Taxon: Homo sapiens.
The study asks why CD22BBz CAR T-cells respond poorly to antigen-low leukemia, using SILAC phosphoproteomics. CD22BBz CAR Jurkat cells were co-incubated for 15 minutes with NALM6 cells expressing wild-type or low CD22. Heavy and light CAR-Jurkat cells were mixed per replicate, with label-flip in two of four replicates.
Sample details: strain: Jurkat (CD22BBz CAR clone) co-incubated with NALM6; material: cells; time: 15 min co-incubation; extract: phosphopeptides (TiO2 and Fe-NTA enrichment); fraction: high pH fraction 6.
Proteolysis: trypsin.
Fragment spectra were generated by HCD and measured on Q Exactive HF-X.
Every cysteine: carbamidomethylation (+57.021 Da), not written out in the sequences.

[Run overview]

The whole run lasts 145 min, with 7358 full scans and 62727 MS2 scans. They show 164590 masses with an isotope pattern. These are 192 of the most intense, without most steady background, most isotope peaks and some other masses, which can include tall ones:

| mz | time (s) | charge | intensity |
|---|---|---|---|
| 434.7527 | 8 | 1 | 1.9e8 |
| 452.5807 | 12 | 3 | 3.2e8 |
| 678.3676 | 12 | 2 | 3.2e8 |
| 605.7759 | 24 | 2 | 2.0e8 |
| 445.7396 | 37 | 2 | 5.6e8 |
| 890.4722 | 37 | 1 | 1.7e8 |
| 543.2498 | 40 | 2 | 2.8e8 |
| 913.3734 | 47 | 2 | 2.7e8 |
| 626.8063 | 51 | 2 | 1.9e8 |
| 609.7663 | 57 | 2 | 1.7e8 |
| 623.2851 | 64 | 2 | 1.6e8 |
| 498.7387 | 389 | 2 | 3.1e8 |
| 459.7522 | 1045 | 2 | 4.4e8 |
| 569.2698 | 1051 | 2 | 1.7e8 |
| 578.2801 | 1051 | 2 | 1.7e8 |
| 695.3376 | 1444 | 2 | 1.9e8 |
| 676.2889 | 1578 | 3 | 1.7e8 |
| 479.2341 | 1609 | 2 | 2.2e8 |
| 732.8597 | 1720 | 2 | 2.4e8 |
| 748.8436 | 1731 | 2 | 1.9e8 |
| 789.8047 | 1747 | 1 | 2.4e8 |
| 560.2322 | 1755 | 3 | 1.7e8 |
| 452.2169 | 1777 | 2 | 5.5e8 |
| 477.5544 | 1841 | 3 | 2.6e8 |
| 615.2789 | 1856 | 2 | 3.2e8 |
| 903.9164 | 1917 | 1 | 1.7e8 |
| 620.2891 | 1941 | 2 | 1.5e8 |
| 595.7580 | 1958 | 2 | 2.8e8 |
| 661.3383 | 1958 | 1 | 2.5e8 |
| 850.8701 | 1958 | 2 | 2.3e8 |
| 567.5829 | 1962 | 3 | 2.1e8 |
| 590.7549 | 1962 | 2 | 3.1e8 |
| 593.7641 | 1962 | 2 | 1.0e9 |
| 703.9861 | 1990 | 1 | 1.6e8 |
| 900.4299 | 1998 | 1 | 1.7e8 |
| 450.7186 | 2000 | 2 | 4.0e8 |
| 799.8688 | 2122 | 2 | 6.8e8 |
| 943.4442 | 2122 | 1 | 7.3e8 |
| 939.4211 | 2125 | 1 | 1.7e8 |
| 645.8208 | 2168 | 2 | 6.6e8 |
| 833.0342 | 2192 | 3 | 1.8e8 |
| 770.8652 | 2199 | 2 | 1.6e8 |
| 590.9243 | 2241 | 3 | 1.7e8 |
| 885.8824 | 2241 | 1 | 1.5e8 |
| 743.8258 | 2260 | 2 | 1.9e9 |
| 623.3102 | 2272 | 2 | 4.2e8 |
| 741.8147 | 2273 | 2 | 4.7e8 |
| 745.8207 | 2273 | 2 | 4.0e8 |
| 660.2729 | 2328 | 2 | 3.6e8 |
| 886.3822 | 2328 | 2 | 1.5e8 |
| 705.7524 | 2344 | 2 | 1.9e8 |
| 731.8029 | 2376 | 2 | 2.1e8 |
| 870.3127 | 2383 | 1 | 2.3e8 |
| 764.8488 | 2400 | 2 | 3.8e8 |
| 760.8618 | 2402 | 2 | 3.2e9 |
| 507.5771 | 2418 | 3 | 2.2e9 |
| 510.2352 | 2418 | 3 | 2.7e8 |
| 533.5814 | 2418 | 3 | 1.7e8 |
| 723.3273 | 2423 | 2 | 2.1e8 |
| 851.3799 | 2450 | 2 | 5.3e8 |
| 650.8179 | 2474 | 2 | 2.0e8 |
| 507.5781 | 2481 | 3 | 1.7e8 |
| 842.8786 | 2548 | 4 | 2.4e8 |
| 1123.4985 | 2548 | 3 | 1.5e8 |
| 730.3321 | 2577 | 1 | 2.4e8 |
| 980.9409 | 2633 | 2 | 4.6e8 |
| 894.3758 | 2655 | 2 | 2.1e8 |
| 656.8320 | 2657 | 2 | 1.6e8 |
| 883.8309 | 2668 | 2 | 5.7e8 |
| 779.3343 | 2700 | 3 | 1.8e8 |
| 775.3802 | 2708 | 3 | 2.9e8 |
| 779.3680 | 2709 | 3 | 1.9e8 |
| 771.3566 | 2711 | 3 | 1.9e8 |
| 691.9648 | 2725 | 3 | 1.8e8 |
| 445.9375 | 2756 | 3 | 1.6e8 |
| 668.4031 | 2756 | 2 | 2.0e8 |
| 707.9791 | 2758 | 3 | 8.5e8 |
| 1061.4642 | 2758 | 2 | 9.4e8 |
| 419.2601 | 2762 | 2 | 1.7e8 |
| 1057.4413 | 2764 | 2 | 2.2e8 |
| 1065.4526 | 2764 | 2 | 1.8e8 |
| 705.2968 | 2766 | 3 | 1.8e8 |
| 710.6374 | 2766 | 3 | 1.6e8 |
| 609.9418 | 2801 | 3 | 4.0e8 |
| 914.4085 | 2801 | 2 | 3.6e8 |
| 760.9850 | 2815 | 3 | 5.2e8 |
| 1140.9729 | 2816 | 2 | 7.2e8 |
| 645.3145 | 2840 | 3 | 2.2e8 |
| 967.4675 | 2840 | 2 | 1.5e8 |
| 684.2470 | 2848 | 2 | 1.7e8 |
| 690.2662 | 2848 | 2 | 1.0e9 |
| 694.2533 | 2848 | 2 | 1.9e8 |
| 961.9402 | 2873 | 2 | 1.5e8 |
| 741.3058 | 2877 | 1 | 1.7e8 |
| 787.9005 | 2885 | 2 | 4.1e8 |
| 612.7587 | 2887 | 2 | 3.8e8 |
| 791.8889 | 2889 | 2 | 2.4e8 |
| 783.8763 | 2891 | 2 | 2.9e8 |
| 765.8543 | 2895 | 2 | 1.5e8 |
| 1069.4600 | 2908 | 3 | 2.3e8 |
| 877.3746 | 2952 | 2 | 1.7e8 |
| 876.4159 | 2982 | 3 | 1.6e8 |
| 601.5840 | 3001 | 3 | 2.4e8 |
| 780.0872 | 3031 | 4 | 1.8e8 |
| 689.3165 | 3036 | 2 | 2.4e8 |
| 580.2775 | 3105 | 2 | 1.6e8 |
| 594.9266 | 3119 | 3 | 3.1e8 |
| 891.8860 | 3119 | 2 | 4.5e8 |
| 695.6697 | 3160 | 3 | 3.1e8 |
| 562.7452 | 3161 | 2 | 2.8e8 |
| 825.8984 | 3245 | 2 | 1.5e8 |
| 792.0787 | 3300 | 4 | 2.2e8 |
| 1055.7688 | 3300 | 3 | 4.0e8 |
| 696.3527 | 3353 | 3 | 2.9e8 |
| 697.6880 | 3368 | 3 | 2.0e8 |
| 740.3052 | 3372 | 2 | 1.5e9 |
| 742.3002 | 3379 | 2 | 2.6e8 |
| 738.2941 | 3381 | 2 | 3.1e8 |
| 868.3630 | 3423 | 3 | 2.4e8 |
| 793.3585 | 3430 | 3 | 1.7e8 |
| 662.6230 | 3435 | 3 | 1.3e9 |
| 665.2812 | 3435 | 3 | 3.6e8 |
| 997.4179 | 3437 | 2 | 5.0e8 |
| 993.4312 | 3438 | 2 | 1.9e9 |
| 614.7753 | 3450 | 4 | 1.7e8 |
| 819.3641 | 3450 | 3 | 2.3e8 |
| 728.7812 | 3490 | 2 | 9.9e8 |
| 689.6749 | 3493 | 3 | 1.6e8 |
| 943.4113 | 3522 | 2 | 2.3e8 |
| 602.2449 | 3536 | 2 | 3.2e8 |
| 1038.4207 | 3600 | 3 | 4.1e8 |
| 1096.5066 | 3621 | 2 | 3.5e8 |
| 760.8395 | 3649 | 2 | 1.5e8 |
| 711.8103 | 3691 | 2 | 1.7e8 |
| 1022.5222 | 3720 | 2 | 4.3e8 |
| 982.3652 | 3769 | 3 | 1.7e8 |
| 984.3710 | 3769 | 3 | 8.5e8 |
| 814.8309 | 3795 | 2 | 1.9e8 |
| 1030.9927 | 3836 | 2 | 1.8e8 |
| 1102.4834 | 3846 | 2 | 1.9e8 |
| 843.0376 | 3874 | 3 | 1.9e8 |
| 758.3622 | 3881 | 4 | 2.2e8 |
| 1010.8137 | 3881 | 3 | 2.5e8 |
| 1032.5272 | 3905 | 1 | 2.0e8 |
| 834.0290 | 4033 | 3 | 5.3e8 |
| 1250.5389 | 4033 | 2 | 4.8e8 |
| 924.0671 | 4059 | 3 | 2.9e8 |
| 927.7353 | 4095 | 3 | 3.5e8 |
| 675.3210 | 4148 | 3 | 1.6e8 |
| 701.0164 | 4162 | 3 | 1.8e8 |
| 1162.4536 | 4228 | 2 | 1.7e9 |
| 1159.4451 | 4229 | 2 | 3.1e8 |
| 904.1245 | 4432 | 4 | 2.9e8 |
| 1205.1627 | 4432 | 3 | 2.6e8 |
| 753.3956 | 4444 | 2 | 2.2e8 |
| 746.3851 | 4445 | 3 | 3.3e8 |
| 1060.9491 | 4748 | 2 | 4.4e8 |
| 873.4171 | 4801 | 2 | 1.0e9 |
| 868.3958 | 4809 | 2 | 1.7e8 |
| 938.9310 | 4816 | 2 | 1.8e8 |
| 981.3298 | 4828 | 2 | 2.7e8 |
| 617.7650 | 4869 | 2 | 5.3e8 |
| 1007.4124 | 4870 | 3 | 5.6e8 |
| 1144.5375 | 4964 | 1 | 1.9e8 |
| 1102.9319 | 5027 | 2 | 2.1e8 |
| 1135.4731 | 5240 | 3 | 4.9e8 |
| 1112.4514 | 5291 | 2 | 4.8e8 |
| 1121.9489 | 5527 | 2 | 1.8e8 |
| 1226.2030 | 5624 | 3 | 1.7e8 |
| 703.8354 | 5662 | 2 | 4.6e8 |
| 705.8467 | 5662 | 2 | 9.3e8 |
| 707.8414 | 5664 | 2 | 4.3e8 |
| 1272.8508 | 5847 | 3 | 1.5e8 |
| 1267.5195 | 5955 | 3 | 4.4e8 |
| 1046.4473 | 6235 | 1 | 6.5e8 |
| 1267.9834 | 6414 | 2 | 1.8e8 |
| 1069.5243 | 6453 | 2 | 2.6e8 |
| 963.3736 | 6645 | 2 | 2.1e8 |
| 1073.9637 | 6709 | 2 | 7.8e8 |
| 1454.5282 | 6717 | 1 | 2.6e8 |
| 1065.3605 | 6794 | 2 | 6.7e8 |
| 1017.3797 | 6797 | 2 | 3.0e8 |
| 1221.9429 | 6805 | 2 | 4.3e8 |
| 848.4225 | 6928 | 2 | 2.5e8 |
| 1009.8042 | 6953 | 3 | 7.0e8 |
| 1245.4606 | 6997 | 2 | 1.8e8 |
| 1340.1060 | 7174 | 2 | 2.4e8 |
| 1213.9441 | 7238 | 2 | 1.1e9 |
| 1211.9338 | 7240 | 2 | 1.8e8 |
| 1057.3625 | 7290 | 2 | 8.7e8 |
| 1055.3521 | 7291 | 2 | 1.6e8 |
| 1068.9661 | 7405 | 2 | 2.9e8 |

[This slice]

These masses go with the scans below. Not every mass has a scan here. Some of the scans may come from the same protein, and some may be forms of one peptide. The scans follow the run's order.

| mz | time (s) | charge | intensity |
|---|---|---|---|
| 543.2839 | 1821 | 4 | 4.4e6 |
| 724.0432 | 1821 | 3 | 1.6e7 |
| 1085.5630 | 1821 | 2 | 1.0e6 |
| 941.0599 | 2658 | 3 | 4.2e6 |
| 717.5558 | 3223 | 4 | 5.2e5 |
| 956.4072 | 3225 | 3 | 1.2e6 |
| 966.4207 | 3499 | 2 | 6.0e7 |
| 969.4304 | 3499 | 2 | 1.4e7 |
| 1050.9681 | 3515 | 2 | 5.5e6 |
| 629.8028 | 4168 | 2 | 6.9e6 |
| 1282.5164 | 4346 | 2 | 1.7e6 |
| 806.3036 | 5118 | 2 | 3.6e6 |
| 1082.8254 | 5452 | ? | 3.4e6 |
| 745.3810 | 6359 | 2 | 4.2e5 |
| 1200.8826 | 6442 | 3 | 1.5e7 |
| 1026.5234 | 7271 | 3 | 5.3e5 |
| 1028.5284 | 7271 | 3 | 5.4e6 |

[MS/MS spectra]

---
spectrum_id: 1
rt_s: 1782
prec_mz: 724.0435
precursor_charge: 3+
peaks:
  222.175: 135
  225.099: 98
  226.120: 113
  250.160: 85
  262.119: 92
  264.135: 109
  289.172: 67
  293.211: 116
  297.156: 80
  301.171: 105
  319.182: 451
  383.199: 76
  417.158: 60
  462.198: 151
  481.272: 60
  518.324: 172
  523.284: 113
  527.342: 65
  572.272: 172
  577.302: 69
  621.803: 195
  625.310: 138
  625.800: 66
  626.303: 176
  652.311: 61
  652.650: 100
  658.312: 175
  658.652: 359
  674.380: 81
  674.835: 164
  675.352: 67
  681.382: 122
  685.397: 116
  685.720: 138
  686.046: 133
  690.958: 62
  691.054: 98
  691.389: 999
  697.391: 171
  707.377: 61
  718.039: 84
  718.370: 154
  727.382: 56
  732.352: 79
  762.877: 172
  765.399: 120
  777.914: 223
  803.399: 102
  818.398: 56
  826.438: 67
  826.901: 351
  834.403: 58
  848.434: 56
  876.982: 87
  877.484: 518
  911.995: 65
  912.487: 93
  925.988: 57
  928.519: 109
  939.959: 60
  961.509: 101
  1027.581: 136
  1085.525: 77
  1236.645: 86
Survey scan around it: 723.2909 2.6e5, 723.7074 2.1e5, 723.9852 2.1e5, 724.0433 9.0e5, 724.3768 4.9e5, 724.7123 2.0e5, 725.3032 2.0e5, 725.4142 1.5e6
Peptide candidates:
1. R(+6.02)SS(+79.97)PSAR(+6.02)PPDVPGQQPQAAK(+4.03) (prob. 0.98)
From: E3 ubiquitin-protein ligase ZFP91 (ZFP91, Q96JP5)
Annotation: 691.389 = parent-98^3, 877.484 = y17^2, 319.182 = b3-98, 826.901 = b15^2, 777.914 = b15-98^2, 621.803 = b11^2, 518.324 = y5, 572.272 = b10^2, 762.877 = b14^2, 718.370 = parent-17^3, 1027.581 = y10, 222.175 = y2, 293.211 = y3, 226.120 = internal-QP, 523.284 = b10-98^2, 928.519 = y9, 961.509 = b19-98^2, 250.160 = b2, 718.039 = parent-18^3, 297.156 = internal-PQA, 826.438 = b16-98^2, 911.995 = y18-98^2, 417.158 = b3, 834.403 = b7, 925.988 = b18-98^2

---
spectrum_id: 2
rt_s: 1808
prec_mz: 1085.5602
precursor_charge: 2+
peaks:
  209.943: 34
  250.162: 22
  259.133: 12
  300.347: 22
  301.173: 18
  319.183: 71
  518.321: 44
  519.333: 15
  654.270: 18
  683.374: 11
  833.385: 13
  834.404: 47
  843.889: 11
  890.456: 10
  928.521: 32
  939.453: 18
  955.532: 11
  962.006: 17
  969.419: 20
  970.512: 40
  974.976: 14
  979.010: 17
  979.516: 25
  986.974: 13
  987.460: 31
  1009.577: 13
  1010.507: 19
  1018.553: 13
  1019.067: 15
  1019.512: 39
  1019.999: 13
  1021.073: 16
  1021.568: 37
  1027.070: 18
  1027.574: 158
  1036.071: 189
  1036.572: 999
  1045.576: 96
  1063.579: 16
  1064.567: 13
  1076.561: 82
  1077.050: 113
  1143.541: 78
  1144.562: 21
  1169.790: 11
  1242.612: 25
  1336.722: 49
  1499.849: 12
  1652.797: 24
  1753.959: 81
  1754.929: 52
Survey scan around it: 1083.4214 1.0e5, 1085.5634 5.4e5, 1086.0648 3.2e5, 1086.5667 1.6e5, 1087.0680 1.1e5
The same neutral mass as scan 1, at another charge and at about the same time. Shared peaks include scan 1's b2, b7, y5, y9 and y10.
Peptide candidates:
1. R(+6.02)SS(+79.97)PSAR(+6.02)PPDVPGQQPQAAK(+4.03) (prob. 0.90)
From: E3 ubiquitin-protein ligase ZFP91 (ZFP91, Q96JP5)
Annotation: 1036.572 = parent-98^2, 1027.574 = y10, 1077.050 = parent-17^2, 1045.576 = b10-98, 1076.561 = parent-18^2, 1753.959 = y17, 1143.541 = b10, 319.183 = b3-98, 1336.722 = y13, 834.404 = b7, 518.321 = y5, 928.521 = y9, 1242.612 = b11, 1652.797 = b15, 250.162 = b2, 1010.507 = b19^2, 939.453 = b17^2, 654.270 = b6-18, 974.976 = b18^2, 890.456 = b17-98^2

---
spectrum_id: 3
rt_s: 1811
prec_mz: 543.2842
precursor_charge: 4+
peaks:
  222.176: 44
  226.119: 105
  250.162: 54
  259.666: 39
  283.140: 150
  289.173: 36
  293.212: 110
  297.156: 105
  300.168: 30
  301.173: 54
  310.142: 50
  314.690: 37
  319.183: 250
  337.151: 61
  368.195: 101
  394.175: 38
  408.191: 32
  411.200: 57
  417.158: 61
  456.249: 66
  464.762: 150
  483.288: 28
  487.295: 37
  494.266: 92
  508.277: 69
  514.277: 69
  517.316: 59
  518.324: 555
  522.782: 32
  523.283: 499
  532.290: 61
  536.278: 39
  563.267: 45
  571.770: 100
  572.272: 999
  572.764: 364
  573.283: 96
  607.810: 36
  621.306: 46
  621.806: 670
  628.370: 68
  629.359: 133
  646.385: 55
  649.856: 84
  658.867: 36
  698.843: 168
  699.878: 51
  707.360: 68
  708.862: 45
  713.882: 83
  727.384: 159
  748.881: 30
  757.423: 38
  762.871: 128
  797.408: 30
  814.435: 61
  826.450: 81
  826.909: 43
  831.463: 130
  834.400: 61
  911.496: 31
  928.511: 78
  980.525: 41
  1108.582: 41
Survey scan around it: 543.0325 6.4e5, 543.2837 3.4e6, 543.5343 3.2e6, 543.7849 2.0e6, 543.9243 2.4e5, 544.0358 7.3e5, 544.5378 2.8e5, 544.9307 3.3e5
Same neutral mass as scan 1, at another charge and at about the same time. Shared peaks include scan 1's b10^2, b11^2, b14^2, b15^2, y2, y3, y5 and y9.
Peptide candidates:
1. R(+6.02)SS(+79.97)PSAR(+6.02)PPDVPGQQPQAAK(+4.03) (prob. 0.90)
2. R(+6.02)S(+79.97)SPSAR(+6.02)PPDVPGQQPQAAK(+4.03) (prob. 0.05)
The fragments leave the site open.
From: E3 ubiquitin-protein ligase ZFP91 (ZFP91, Q96JP5)
Annotation for the leading candidate: 572.272 = b10^2, 621.806 = b11^2, 518.324 = y5, 523.283 = b10-98^2, 319.183 = b3-98, 698.843 = b13^2, 464.762 = y9^2, 283.140 = internal-PGQ, 629.359 = y6-17, 831.463 = y8, 762.871 = b14^2, 293.212 = y3, 226.119 = internal-QP, 297.156 = internal-PQA, 368.195 = internal-PQAA, 649.856 = b13-98^2, 713.882 = b14-98^2, 826.450 = b16-98^2, 928.511 = y9, 456.249 = y9-17^2, 417.158 = b3, 834.400 = b7, 814.435 = y8-17, 411.200 = internal-PGQQ, 646.385 = y6, 250.162 = b2, 310.142 = internal-PPD, 563.267 = b10-18^2, 222.176 = y2, 826.909 = b15^2, 259.666 = y5^2, 757.423 = y7-17, 911.496 = y9-17

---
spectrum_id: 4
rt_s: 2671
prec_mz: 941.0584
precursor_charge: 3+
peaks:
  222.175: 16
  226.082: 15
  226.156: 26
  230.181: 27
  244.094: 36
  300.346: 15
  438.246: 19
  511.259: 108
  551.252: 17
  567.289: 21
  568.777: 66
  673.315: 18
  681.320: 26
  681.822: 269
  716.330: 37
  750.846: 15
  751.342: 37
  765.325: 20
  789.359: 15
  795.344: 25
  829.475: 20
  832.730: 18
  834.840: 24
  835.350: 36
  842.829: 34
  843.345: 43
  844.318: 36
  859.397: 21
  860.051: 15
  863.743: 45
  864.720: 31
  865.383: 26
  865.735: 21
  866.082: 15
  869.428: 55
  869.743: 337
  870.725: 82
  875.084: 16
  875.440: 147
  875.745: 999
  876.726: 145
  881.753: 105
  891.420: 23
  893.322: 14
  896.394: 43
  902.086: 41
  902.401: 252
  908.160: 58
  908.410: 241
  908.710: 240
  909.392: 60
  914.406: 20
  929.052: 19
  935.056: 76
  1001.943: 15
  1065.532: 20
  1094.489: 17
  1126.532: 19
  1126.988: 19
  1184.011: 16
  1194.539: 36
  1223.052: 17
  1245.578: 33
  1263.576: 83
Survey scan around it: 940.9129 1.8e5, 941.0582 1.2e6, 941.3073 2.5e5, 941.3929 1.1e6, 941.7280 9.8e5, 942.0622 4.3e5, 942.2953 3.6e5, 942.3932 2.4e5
Peptide candidates:
1. ENLNSYQR(+6.02)NS(+79.97)S(+79.97)PEDR(+6.02)YEEQER(+6.02) (prob. 0.65)
2. ENLNS(+79.97)YQR(+6.02)NSS(+79.97)PEDR(+6.02)YEEQER(+6.02) (prob. 0.25)
The fragments leave the site open.
From: Pre-mRNA-splicing factor CWC22 homolog (CWC22, Q9HCG8)
Annotation for the leading candidate: 681.822 = y10^2, 908.410 = parent-98^3, 511.259 = y7^2, 935.056 = parent-18^3, 568.777 = y8^2, 716.330 = y11-98^2, 244.094 = b2, 567.289 = y4, 859.397 = y6, 765.325 = y11^2, 438.246 = y3, 1126.988 = y17-98^2, 673.315 = y10-17^2, 1184.011 = y18-98^2, 226.082 = b2-18, 1001.943 = y15-98^2

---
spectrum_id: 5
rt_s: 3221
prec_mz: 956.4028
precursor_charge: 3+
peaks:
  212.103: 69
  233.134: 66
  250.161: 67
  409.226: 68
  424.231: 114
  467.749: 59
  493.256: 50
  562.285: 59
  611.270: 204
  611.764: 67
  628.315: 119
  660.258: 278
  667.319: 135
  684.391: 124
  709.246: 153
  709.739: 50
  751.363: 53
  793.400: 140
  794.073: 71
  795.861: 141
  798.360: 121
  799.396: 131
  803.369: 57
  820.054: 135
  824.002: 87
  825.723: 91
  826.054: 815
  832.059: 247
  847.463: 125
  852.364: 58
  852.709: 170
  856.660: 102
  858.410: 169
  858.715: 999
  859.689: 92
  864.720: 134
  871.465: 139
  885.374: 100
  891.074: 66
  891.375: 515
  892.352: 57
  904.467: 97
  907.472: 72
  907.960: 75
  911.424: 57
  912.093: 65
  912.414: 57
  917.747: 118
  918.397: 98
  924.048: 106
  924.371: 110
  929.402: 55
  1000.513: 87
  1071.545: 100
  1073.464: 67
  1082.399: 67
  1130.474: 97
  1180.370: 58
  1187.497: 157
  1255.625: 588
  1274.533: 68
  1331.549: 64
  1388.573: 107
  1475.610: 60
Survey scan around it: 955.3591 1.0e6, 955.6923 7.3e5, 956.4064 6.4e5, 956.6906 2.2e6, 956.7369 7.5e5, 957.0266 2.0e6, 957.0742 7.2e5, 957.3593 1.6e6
Peptide candidates:
1. SR(+6.02)PLSHYSS(+79.97)FGSSGGSGGGSMMGGESADK(+4.03) (prob. 0.40)
2. SR(+6.02)PLSHYSSFGS(+79.97)SGGSGGGSMMGGESADK(+4.03) (prob. 0.30)
3. SR(+6.02)PLSHYS(+79.97)SFGSSGGSGGGSMMGGESADK(+4.03) (prob. 0.15)
4. SR(+6.02)PLSHYSSFGSS(+79.97)GGSGGGSMMGGESADK(+4.03) (prob. 0.10)
The fragments leave the site open.
From: CXXC-type zinc finger protein 5 (CXXC5, Q7LFL8)
Annotation for the leading candidate: 1187.497 = y13, 667.319 = y7, 847.463 = b7, 684.391 = b6, 798.360 = y8, 424.231 = y4, 1388.573 = y16, 1130.474 = y12, 1274.533 = y14, 250.161 = b2, 1073.464 = y11, 233.134 = b2-17, 1331.549 = y15, 1475.610 = y17, 467.749 = b8^2, 929.402 = y9

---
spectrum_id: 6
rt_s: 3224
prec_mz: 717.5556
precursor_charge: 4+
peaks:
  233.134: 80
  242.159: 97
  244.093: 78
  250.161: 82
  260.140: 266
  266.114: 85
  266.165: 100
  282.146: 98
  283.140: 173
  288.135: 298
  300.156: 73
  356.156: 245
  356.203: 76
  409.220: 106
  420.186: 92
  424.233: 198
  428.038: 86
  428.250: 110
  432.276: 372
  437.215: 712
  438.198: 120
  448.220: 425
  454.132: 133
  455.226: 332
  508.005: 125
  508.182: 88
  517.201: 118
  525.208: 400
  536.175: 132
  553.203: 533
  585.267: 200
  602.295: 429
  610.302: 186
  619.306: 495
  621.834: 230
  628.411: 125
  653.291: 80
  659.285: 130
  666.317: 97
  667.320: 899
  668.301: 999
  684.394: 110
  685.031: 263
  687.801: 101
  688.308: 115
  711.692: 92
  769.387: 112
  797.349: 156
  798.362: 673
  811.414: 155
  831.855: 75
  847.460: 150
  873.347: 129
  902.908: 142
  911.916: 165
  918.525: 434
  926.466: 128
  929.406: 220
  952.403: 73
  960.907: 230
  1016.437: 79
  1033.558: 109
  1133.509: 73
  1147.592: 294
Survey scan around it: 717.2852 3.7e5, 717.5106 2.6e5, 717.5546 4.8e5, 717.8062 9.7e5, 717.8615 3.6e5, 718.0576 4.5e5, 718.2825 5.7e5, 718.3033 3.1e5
Peptide candidates:
1. SR(+6.02)PLSHYS(+79.97)SFGSSGGSGGGSMMGGESADK(+4.03) (prob. 0.40)
2. SR(+6.02)PLSHYSS(+79.97)FGSSGGSGGGSMMGGESADK(+4.03) (prob. 0.35)
3. SR(+6.02)PLSHYSSFGSS(+79.97)GGSGGGSMMGGESADK(+4.03) (prob. 0.05)
4. SR(+6.02)PLSHYSSFGS(+79.97)SGGSGGGSMMGGESADK(+4.03) (prob. 0.05)
The fragments leave the site open.
From: CXXC-type zinc finger protein 5 (CXXC5, Q7LFL8)
Annotation for the leading candidate: 667.320 = y7, 798.362 = y8, 960.907 = b20-18^2, 929.406 = y9, 424.233 = y4, 610.302 = y6, 797.349 = b15^2, 847.460 = b7, 873.347 = y27^3, 688.308 = b12-18^2 13C, 684.394 = b6, 687.801 = b12-18^2, 266.165 = y2, 250.161 = b2, 653.291 = b11^2, 233.134 = b2-17, 1016.437 = y10, 244.093 = internal-GGE, 831.855 = b16-18^2

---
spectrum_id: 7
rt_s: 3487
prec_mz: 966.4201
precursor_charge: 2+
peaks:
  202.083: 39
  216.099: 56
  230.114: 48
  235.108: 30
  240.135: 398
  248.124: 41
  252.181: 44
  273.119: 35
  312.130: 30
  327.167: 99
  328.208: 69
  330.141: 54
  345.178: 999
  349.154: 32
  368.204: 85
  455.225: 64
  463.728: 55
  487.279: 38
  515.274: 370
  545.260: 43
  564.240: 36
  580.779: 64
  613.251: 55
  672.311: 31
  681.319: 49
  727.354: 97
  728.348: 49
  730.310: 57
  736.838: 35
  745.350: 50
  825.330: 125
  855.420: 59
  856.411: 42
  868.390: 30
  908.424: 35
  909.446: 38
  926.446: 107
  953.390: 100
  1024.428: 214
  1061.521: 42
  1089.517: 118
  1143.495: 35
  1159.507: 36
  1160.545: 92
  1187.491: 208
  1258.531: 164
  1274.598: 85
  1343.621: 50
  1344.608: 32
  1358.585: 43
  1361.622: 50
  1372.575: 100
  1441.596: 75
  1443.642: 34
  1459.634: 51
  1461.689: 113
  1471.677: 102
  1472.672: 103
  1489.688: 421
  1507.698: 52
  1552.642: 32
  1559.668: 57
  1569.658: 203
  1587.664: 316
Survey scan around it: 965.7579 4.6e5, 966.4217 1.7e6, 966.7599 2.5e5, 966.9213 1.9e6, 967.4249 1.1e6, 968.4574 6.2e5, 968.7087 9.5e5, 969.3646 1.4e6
Peptide candidates:
1. ARAS(+79.97)FPDQAYANSQPAAS (prob. 0.99)
From: Signaling threshold-regulating transmembrane adapter 1 (SIT1, Q9Y3P8)
Annotation: 345.178 = y4, 1489.688 = b14-98, 240.135 = internal-PAA, 515.274 = b5-98, 1587.664 = b14, 1024.428 = b9, 1187.491 = b10, 1569.658 = b14-18, 1258.531 = b11, 825.330 = b7, 1089.517 = b10-98, 926.446 = b9-98, 953.390 = b8, 1372.575 = b12, 327.167 = y4-18, 727.354 = b7-98, 1160.545 = b11-98, 1274.598 = b12-98, 368.204 = b4-98, 1441.596 = b13-18, 580.779 = b11-98^2, 455.225 = y5-18, 855.420 = b8-98, 730.310 = b13^2, 1559.668 = a14, 216.099 = internal-SQ, 613.251 = b5, 463.728 = b9-98^2, 330.141 = internal-NSQ, 745.350 = y8, 1361.622 = b13-98, 681.319 = b13-98^2, 230.114 = y3-18, 545.260 = b10-98^2, 248.124 = y3, 202.083 = internal-NS, 273.119 = internal-ANS, 349.154 = internal-YAN, 235.108 = internal-AY, 312.130 = internal-NSQ-18

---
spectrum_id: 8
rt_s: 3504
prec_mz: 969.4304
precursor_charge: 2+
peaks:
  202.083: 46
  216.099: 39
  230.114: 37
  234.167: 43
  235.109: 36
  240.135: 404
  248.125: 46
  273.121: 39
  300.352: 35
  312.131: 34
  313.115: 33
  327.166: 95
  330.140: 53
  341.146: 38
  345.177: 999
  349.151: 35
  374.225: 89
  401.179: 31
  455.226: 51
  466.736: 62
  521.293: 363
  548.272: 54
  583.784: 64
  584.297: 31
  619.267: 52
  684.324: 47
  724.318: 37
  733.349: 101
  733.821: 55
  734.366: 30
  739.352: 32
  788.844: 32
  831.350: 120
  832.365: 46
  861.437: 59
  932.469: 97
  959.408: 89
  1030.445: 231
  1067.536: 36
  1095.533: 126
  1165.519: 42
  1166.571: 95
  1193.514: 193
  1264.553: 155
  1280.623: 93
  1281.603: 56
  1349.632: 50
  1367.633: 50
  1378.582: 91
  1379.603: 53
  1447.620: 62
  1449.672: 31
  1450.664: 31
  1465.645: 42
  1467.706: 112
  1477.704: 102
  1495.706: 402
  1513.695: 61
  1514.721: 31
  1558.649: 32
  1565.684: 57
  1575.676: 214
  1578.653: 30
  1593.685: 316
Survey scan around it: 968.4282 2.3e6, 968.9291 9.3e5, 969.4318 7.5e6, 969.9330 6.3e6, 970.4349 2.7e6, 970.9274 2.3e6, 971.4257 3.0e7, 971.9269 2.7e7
Compared with scan 7, this peptide measures about 6.02 Da heavier. Recurring here: that scan's y3 and y4. Shifted by that mass: scan 7's b5 to 619.267, b7 to 831.350, b8 to 959.408, b9 to 1030.445, b10 to 1193.514.
Peptide candidates:
1. AR(+6.02)AS(+79.97)FPDQAYANSQPAAS (prob. 0.99)
From: Signaling threshold-regulating transmembrane adapter 1 (SIT1, Q9Y3P8)
Annotation: 345.177 = y4, 240.135 = internal-PAA, 1495.706 = b14-98, 521.293 = b5-98, 1593.685 = b14, 1030.445 = b9, 1575.676 = b14-18, 1193.514 = b10, 1264.553 = b11, 1095.533 = b10-98, 831.350 = b7, 932.469 = b9-98, 1166.571 = b11-98, 327.166 = y4-18, 1280.623 = b12-98, 1378.582 = b12, 959.408 = b8, 374.225 = b4-98, 583.784 = b11-98^2, 466.736 = b9-98^2, 1447.620 = b13-18, 861.437 = b8-98, 1565.684 = a14, 548.272 = b10-98^2, 330.140 = internal-NSQ, 619.267 = b5, 455.226 = y5-18, 1367.633 = b13-98, 684.324 = b13-98^2, 202.083 = internal-NS, 248.125 = y3, 234.167 = b2, 1165.519 = a10, 1465.645 = b13, 216.099 = internal-SQ, 273.121 = internal-ANS, 341.146 = internal-PDQ, 230.114 = y3-18, 724.318 = b13-18^2, 235.109 = internal-AY, 349.151 = internal-YAN, 312.131 = internal-NSQ-18, 788.844 = b14-17^2, 401.179 = internal-ANSQ

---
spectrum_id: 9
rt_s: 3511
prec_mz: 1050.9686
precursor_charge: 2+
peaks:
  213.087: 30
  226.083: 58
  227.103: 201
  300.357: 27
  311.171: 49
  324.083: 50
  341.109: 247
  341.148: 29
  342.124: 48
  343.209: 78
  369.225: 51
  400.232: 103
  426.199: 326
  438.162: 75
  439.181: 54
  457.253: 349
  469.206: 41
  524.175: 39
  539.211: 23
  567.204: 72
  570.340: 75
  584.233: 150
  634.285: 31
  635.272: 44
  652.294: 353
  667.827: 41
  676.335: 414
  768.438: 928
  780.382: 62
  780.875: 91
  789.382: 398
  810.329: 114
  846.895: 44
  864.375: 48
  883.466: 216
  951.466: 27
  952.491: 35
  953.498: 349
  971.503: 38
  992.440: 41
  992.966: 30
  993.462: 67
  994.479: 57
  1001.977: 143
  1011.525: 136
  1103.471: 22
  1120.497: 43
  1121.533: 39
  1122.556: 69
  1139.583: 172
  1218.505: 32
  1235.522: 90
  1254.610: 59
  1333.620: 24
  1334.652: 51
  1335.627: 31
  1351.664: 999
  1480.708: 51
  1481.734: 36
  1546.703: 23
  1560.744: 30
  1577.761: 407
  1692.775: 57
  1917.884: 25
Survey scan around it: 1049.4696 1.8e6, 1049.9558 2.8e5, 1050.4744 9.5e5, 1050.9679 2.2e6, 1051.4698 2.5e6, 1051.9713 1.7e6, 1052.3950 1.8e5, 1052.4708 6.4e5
Peptide candidates:
1. LS(+79.97)QDPEPDQQDPTLGGPAR (prob. 0.99)
From: Signaling threshold-regulating transmembrane adapter 1 (SIT1, Q9Y3P8)
Annotation: 1351.664 = y13, 768.438 = y8, 676.335 = y13^2, 1577.761 = y15, 789.382 = y15^2, 652.294 = b6-98, 457.253 = y5, 426.199 = b4-98, 883.466 = y9, 227.103 = internal-PE, 1139.583 = y11, 584.233 = internal-PDQQD, 1001.977 = parent-98^2, 1011.525 = y10, 400.232 = y4, 780.875 = y15-17^2, 1235.522 = b11-98, 343.209 = y3, 570.340 = y6, 1122.556 = y11-17, 780.382 = y15-18^2, 1254.610 = y12, 1692.775 = y16, 439.181 = internal-DPEP, 1480.708 = y14, 311.171 = b3-98, 864.375 = b8-98, 846.895 = y16^2, 1120.497 = b10-98, 469.206 = internal-PDQQ, 667.827 = y13-17^2, 992.440 = b9-98, 524.175 = b4, 213.087 = internal-DP, 1560.744 = y15-17, 341.148 = internal-QDP, 1546.703 = b14-98

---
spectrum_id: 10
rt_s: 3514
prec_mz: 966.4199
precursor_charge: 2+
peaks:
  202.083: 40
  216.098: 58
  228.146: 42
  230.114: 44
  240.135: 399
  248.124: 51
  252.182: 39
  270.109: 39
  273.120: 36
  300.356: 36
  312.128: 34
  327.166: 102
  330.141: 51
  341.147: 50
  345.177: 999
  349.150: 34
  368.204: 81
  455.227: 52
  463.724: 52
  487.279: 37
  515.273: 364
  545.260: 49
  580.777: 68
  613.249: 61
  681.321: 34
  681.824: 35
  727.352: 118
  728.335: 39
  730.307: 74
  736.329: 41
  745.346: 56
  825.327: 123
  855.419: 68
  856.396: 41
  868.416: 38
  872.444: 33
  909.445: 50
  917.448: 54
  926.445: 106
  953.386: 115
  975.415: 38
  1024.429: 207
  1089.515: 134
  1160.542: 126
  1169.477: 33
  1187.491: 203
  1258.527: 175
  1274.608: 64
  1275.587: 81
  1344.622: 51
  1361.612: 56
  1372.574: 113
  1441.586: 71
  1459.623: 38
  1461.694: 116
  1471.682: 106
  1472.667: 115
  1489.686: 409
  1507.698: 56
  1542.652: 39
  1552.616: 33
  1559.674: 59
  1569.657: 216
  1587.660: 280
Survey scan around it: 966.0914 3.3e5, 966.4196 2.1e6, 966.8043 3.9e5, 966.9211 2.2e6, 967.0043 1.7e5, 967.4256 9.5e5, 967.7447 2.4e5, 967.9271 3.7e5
The same precursor as scan 7 and at about the same time. The peaks in common include that scan's b10, b11, b12, b13^2, b14, y3, y4 and y8.
Peptide candidates:
1. ARAS(+79.97)FPDQAYANSQPAAS (prob. 0.99)
From: Signaling threshold-regulating transmembrane adapter 1 (SIT1, Q9Y3P8)
Annotation: 345.177 = y4, 1489.686 = b14-98, 240.135 = internal-PAA, 515.273 = b5-98, 1587.660 = b14, 1569.657 = b14-18, 1024.429 = b9, 1187.491 = b10, 1258.527 = b11, 1089.515 = b10-98, 1160.542 = b11-98, 825.327 = b7, 727.352 = b7-98, 953.386 = b8, 1372.574 = b12, 926.445 = b9-98, 327.166 = y4-18, 368.204 = b4-98, 730.307 = b13^2, 1441.586 = b13-18, 580.777 = b11-98^2, 855.419 = b8-98, 1274.608 = b12-98, 613.249 = b5, 1559.674 = a14, 216.098 = internal-SQ, 745.346 = y8, 1361.612 = b13-98, 455.227 = y5-18, 463.724 = b9-98^2, 330.141 = internal-NSQ, 248.124 = y3, 341.147 = internal-PDQ, 545.260 = b10-98^2, 230.114 = y3-18, 228.146 = b2, 202.083 = internal-NS, 273.120 = internal-ANS, 681.824 = b13-98^2 13C, 681.321 = b13-98^2, 312.128 = internal-NSQ-18, 349.150 = internal-YAN, 1169.477 = b10-18

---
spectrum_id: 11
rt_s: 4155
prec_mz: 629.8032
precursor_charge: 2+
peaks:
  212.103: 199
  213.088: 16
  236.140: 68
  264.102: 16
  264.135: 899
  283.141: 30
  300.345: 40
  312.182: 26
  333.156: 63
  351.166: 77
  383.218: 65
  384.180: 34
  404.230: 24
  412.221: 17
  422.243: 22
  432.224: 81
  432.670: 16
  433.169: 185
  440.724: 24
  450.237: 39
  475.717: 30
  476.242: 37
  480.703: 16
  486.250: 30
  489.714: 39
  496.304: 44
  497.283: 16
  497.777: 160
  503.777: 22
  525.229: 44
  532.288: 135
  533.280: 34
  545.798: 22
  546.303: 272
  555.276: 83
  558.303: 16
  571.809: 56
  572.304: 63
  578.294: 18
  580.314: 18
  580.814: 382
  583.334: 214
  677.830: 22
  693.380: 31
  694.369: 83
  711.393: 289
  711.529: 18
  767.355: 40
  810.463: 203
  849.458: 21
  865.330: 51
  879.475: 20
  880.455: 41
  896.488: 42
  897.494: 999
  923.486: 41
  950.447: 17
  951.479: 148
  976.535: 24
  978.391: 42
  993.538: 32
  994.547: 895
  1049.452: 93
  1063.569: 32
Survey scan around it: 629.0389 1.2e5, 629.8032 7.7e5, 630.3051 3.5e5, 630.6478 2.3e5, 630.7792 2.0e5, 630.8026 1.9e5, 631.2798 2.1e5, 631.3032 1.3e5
Peptide candidates:
1. S(+79.97)PPSVQSLAMR(+6.02) (prob. 0.99)
From: Histone-lysine N-methyltransferase EHMT2 (EHMT2, Q96KQ7)
Annotation: 897.494 = y8, 264.135 = b3-98, 994.547 = y9, 580.814 = parent-98^2, 711.393 = y6, 546.303 = y10^2, 583.334 = y5, 810.463 = y7, 497.777 = y9^2, 694.369 = y6-17, 351.166 = b4-98, 383.218 = y3, 496.304 = y4, 450.237 = b5-98, 693.380 = y6-18, 312.182 = y2, 976.535 = y9-18, 879.475 = y8-18, 578.294 = b6-98, 412.221 = internal-PSVQ

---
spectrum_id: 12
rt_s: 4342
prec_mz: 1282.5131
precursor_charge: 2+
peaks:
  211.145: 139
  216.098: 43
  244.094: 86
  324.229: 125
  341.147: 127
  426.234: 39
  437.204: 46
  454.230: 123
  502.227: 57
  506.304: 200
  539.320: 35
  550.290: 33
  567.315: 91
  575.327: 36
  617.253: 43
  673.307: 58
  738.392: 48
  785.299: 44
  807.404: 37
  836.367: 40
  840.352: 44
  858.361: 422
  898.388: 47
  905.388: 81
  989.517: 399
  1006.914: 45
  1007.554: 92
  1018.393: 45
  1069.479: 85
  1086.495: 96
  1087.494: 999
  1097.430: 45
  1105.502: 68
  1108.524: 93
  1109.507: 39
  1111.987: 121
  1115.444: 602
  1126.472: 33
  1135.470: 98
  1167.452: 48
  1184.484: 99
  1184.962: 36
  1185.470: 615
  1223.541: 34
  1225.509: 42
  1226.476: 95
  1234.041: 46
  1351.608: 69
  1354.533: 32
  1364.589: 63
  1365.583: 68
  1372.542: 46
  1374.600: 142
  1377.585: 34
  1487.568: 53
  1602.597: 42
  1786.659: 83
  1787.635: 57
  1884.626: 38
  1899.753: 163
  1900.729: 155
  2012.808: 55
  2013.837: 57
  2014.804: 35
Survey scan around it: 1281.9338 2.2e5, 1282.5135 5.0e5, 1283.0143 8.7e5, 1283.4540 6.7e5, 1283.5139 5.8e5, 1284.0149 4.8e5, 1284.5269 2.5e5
Peptide candidates:
1. NEPIIIS(+79.97)DDDEQPCPGSDTSSAH (prob. 0.99)
From: E3 ubiquitin-protein ligase SHPRH (SHPRH, Q149N8)
Annotation: 1115.444 = y11, 858.361 = y9, 341.147 = b3, 324.229 = internal-PII, 454.230 = b4, 1111.987 = y21-98^2, 1226.476 = y12-17, 567.315 = b5, 244.094 = b2, 1351.608 = b12-98, 502.227 = y5, 2012.808 = y19-98, 1487.568 = y14, 1372.542 = y13, 437.204 = b4-17, 1097.430 = y11-18, 1018.393 = y10, 1006.914 = y19-98^2, 840.352 = y9-18, 216.098 = a2, 617.253 = y6, 1602.597 = y15, 426.234 = a4, 1884.626 = y17, 539.320 = a5, 1223.541 = b11-98, 550.290 = b5-17, 1354.533 = y13-18

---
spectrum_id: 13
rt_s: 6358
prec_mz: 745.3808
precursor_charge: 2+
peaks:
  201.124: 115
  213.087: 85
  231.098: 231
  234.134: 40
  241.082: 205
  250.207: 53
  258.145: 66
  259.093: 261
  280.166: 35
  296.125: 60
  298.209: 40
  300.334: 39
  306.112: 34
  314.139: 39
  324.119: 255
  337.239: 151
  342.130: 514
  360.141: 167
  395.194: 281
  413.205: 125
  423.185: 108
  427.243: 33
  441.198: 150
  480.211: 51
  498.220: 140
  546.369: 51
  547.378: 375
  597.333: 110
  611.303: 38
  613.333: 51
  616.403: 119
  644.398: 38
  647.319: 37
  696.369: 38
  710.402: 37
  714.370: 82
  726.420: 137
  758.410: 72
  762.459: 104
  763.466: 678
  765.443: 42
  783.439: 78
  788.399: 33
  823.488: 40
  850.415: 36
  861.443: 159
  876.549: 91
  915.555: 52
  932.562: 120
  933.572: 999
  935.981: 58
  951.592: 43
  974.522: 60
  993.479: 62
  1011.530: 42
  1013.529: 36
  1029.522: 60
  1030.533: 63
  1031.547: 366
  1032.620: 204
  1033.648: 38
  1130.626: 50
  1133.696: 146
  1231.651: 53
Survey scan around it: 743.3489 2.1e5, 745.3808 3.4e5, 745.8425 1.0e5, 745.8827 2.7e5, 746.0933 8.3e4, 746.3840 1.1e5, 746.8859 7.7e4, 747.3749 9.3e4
Peptide candidates:
1. EETVGIFS(+79.97)PLSVK(+4.03) (prob. 0.99)
From: E3 ubiquitin-protein ligase SHPRH (SHPRH, Q149N8)
Annotation: 933.572 = y9-98, 763.466 = y7-98, 342.130 = b3-18, 547.378 = y5, 1031.547 = y9, 259.093 = b2, 231.098 = a2, 241.082 = b2-18, 360.141 = b3, 861.443 = y7, 337.239 = y3, 441.198 = b4-18, 1133.696 = y11-98, 498.220 = b5-18, 616.403 = y6-98, 201.124 = internal-TV, 876.549 = y8-98, 714.370 = y6, 258.145 = internal-TVG, 974.522 = y8, 250.207 = y2, 1231.651 = y11, 1130.626 = y10, 611.303 = b6-18, 696.369 = y6-18, 1013.529 = y9-18

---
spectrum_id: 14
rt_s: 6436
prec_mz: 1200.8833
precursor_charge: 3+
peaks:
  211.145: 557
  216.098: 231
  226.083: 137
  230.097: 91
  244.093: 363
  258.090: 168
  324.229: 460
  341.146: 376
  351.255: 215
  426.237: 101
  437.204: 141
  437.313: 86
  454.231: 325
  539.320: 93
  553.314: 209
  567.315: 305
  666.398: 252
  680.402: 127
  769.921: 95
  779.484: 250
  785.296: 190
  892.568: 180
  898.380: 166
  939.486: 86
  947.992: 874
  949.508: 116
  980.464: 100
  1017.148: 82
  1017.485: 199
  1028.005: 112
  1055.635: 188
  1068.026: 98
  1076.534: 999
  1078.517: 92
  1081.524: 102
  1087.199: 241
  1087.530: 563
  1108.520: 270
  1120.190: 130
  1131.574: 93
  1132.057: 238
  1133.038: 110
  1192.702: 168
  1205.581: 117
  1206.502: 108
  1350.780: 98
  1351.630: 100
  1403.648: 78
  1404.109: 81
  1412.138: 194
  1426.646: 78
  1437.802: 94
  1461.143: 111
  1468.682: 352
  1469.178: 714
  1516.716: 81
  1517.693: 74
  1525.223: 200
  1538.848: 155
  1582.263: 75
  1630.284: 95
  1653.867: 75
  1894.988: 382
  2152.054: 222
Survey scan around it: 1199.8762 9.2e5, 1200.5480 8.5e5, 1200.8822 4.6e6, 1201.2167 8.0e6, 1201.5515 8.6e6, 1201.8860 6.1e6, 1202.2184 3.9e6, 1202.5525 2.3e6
Compared with scan 12, the neutral mass is about 1036.62 Da heavier. Recurring here: that scan's b2, b3, b4 and b5. Shifted by that mass: scan 12's y5 to 1538.848 (y14 here), y6 to 1653.867 (y15 here), y9 to 1894.988 (y18 here), y11 to 2152.054 (y20 here).
Peptide candidates:
1. NEPIIIS(+79.97)DDDEQPCPGSDTSSAHYIILSDSLK(+4.03) (prob. 0.99)
From: E3 ubiquitin-protein ligase SHPRH (SHPRH, Q149N8)
Annotation: 1076.534 = y20^2, 947.992 = y18^2, 1469.178 = y27-98^2 13C, 211.145 = internal-PI, 324.229 = internal-PII, 1894.988 = y18, 341.146 = b3, 244.093 = b2, 1468.682 = y27-98^2, 454.231 = b4, 567.315 = b5, 666.398 = y6, 779.484 = y7, 1132.057 = y21-17^2, 216.098 = a2, 2152.054 = y20, 351.255 = y3, 553.314 = y5, 1525.223 = y28-98^2, 1412.138 = y26-98^2, 1055.635 = y9, 892.568 = y8, 1192.702 = y10, 258.090 = internal-PC, 1538.848 = y14, 437.204 = b4-17, 226.083 = b2-18, 680.402 = b6, 1028.005 = y19^2, 426.237 = a4, 1068.026 = y20-17^2, 1630.284 = y30-98^2, 769.921 = y14^2, 1437.802 = y13, 539.320 = a5, 230.097 = internal-PC-28, 939.486 = y18-17^2, 437.313 = internal-PIII, 1653.867 = y15

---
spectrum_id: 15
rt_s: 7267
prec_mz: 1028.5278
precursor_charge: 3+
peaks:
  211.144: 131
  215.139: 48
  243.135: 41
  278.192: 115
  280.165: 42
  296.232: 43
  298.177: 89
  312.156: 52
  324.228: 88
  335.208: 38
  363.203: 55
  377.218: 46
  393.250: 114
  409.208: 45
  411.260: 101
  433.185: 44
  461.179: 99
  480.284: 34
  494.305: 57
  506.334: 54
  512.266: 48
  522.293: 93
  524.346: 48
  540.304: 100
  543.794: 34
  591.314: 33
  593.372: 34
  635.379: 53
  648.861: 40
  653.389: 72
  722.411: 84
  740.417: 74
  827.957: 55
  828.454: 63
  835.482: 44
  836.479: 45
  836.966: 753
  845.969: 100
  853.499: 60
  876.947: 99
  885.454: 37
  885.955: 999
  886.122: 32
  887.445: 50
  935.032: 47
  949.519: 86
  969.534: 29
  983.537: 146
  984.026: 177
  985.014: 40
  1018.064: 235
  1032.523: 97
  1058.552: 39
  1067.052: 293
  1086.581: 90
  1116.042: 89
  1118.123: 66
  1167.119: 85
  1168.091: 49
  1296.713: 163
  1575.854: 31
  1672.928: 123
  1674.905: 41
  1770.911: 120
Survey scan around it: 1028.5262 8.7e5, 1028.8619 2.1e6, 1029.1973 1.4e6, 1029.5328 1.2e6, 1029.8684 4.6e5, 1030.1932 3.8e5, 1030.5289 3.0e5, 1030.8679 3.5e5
Peptide candidates:
1. ELSPLISLPS(+79.97)PVPPLS(+79.97)PIHSNQQTLPR(+6.02) (prob. 0.90)
From: AF4/FMR2 family member 1 (AFF1, P51825)
Annotation: 885.955 = y15^2, 836.966 = y15-98^2, 1067.052 = y19-98^2, 984.026 = y17^2, 1296.713 = y11, 211.144 = internal-PL, 1672.928 = y15-98, 1770.911 = y15, 278.192 = y2, 411.260 = internal-LSPL, 540.304 = b5, 461.179 = internal-PS(+79.97)PV, 876.947 = y15-18^2, 522.293 = b5-18, 1086.581 = y9, 1116.042 = y19^2, 298.177 = internal-LSP, 324.228 = internal-PLI, 949.519 = y8, 1167.119 = y21-98^2, 722.411 = b7-18, 740.417 = b7, 653.389 = b6, 853.499 = b8, 635.379 = b6-18, 312.156 = b3-18, 215.139 = a2, 524.346 = internal-PLISL, 935.032 = y17-98^2, 409.208 = b4-18, 280.165 = internal-LSP-18, 243.135 = b2, 648.861 = y11^2, 543.794 = y9^2

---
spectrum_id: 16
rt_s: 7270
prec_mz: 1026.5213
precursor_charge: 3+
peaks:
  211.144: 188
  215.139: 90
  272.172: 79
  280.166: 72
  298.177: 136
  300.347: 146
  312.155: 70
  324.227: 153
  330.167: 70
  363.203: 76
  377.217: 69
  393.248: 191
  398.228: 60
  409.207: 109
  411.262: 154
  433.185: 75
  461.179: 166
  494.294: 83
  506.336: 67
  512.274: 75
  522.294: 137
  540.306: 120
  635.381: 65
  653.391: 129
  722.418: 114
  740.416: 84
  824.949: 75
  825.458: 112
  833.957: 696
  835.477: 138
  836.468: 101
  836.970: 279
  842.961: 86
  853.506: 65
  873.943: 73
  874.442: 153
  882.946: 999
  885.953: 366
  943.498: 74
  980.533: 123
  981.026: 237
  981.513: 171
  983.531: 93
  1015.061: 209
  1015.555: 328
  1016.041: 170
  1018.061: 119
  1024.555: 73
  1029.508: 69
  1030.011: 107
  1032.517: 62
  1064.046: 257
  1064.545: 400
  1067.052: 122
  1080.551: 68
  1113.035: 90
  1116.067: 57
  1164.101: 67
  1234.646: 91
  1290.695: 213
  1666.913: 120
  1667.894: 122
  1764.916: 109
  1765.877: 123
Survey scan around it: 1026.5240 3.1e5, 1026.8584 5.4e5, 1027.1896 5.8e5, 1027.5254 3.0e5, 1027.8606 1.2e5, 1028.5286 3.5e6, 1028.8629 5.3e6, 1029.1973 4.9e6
Relative to scan 15, this peptide measures about 6.02 Da lighter. The peaks in common include that scan's b5, b6, b7 and b8. Moved by the same mass, divided by the ion's charge: scan 15's y2 to 272.172, y8 to 943.498, y9 to 1080.551, y11 to 1290.695, y15^2 to 882.946.
Peptide candidates:
1. ELSPLISLPS(+79.97)PVPPLS(+79.97)PIHSNQQTLPR (prob. 0.90)
From: AF4/FMR2 family member 1 (AFF1, P51825)
Annotation: 882.946 = y15^2, 833.957 = y15-98^2, 1064.545 = y19-98^2 13C, 1064.046 = y19-98^2, 1290.695 = y11, 211.144 = internal-PL, 461.179 = internal-PS(+79.97)PV, 411.262 = internal-LSPL, 874.442 = y15-17^2, 324.227 = internal-PLI, 522.294 = b5-18, 298.177 = internal-LSP, 653.391 = b6, 540.306 = b5, 1666.913 = y15-98, 722.418 = b7-18, 409.207 = b4-18, 1113.035 = y19^2, 215.139 = a2, 740.416 = b7, 272.172 = y2, 363.203 = y6-17^2, 943.498 = y8, 873.943 = y15-18^2, 280.166 = internal-LSP-18, 312.155 = b3-18, 330.167 = b3, 1080.551 = y9, 1164.101 = y21-98^2, 853.506 = b8, 635.381 = b6-18

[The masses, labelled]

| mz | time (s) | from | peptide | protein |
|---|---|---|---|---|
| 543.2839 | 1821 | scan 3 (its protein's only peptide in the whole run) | R(+6.02)SS(+79.97)PSAR(+6.02)PPDVPGQQPQAAK(+4.03) (site uncertain) | ZFP91 (rests on one peptide) |
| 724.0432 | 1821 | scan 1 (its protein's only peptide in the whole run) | R(+6.02)SS(+79.97)PSAR(+6.02)PPDVPGQQPQAAK(+4.03) | ZFP91 (rests on one peptide) |
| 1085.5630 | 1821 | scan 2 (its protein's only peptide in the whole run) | R(+6.02)SS(+79.97)PSAR(+6.02)PPDVPGQQPQAAK(+4.03) | ZFP91 (rests on one peptide) |
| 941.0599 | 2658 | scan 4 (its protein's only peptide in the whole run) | ENLNSYQR(+6.02)NS(+79.97)S(+79.97)PEDR(+6.02)YEEQER(+6.02) (site uncertain) | CWC22 (rests on one peptide) |
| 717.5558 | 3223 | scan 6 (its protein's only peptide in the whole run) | SR(+6.02)PLSHYS(+79.97)SFGSSGGSGGGSMMGGESADK(+4.03) (site uncertain) | CXXC5 (rests on one peptide) |
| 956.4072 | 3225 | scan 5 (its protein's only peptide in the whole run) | SR(+6.02)PLSHYSS(+79.97)FGSSGGSGGGSMMGGESADK(+4.03) (site uncertain) | CXXC5 (rests on one peptide) |
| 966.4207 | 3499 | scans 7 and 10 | ARAS(+79.97)FPDQAYANSQPAAS | SIT1 |
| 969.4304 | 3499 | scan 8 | AR(+6.02)AS(+79.97)FPDQAYANSQPAAS | SIT1 |
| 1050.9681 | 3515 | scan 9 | LS(+79.97)QDPEPDQQDPTLGGPAR | SIT1 |
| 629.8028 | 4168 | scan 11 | S(+79.97)PPSVQSLAMR(+6.02) | EHMT2 |
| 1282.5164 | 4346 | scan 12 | NEPIIIS(+79.97)DDDEQPCPGSDTSSAH | SHPRH |
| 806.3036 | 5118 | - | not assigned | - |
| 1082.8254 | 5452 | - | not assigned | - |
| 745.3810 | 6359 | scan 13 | EETVGIFS(+79.97)PLSVK(+4.03) | SHPRH |
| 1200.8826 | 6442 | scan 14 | NEPIIIS(+79.97)DDDEQPCPGSDTSSAHYIILSDSLK(+4.03) | SHPRH |
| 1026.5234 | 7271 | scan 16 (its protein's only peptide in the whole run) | ELSPLISLPS(+79.97)PVPPLS(+79.97)PIHSNQQTLPR | AFF1 (rests on one peptide) |
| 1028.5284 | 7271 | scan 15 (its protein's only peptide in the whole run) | ELSPLISLPS(+79.97)PVPPLS(+79.97)PIHSNQQTLPR(+6.02) | AFF1 (rests on one peptide) |

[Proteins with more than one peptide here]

- Scans 7, 8, 9 and 10: 2 peptides of Signaling threshold-regulating transmembrane adapter 1 (SIT1, Q9Y3P8). These scans cover residues 101-119 and 179-196 of its 196 residues.
- Scans 12, 13 and 14: 3 peptides of E3 ubiquitin-protein ligase SHPRH (SHPRH, Q149N8). These scans cover residues 31-62 and 86-98 of its 1683 residues.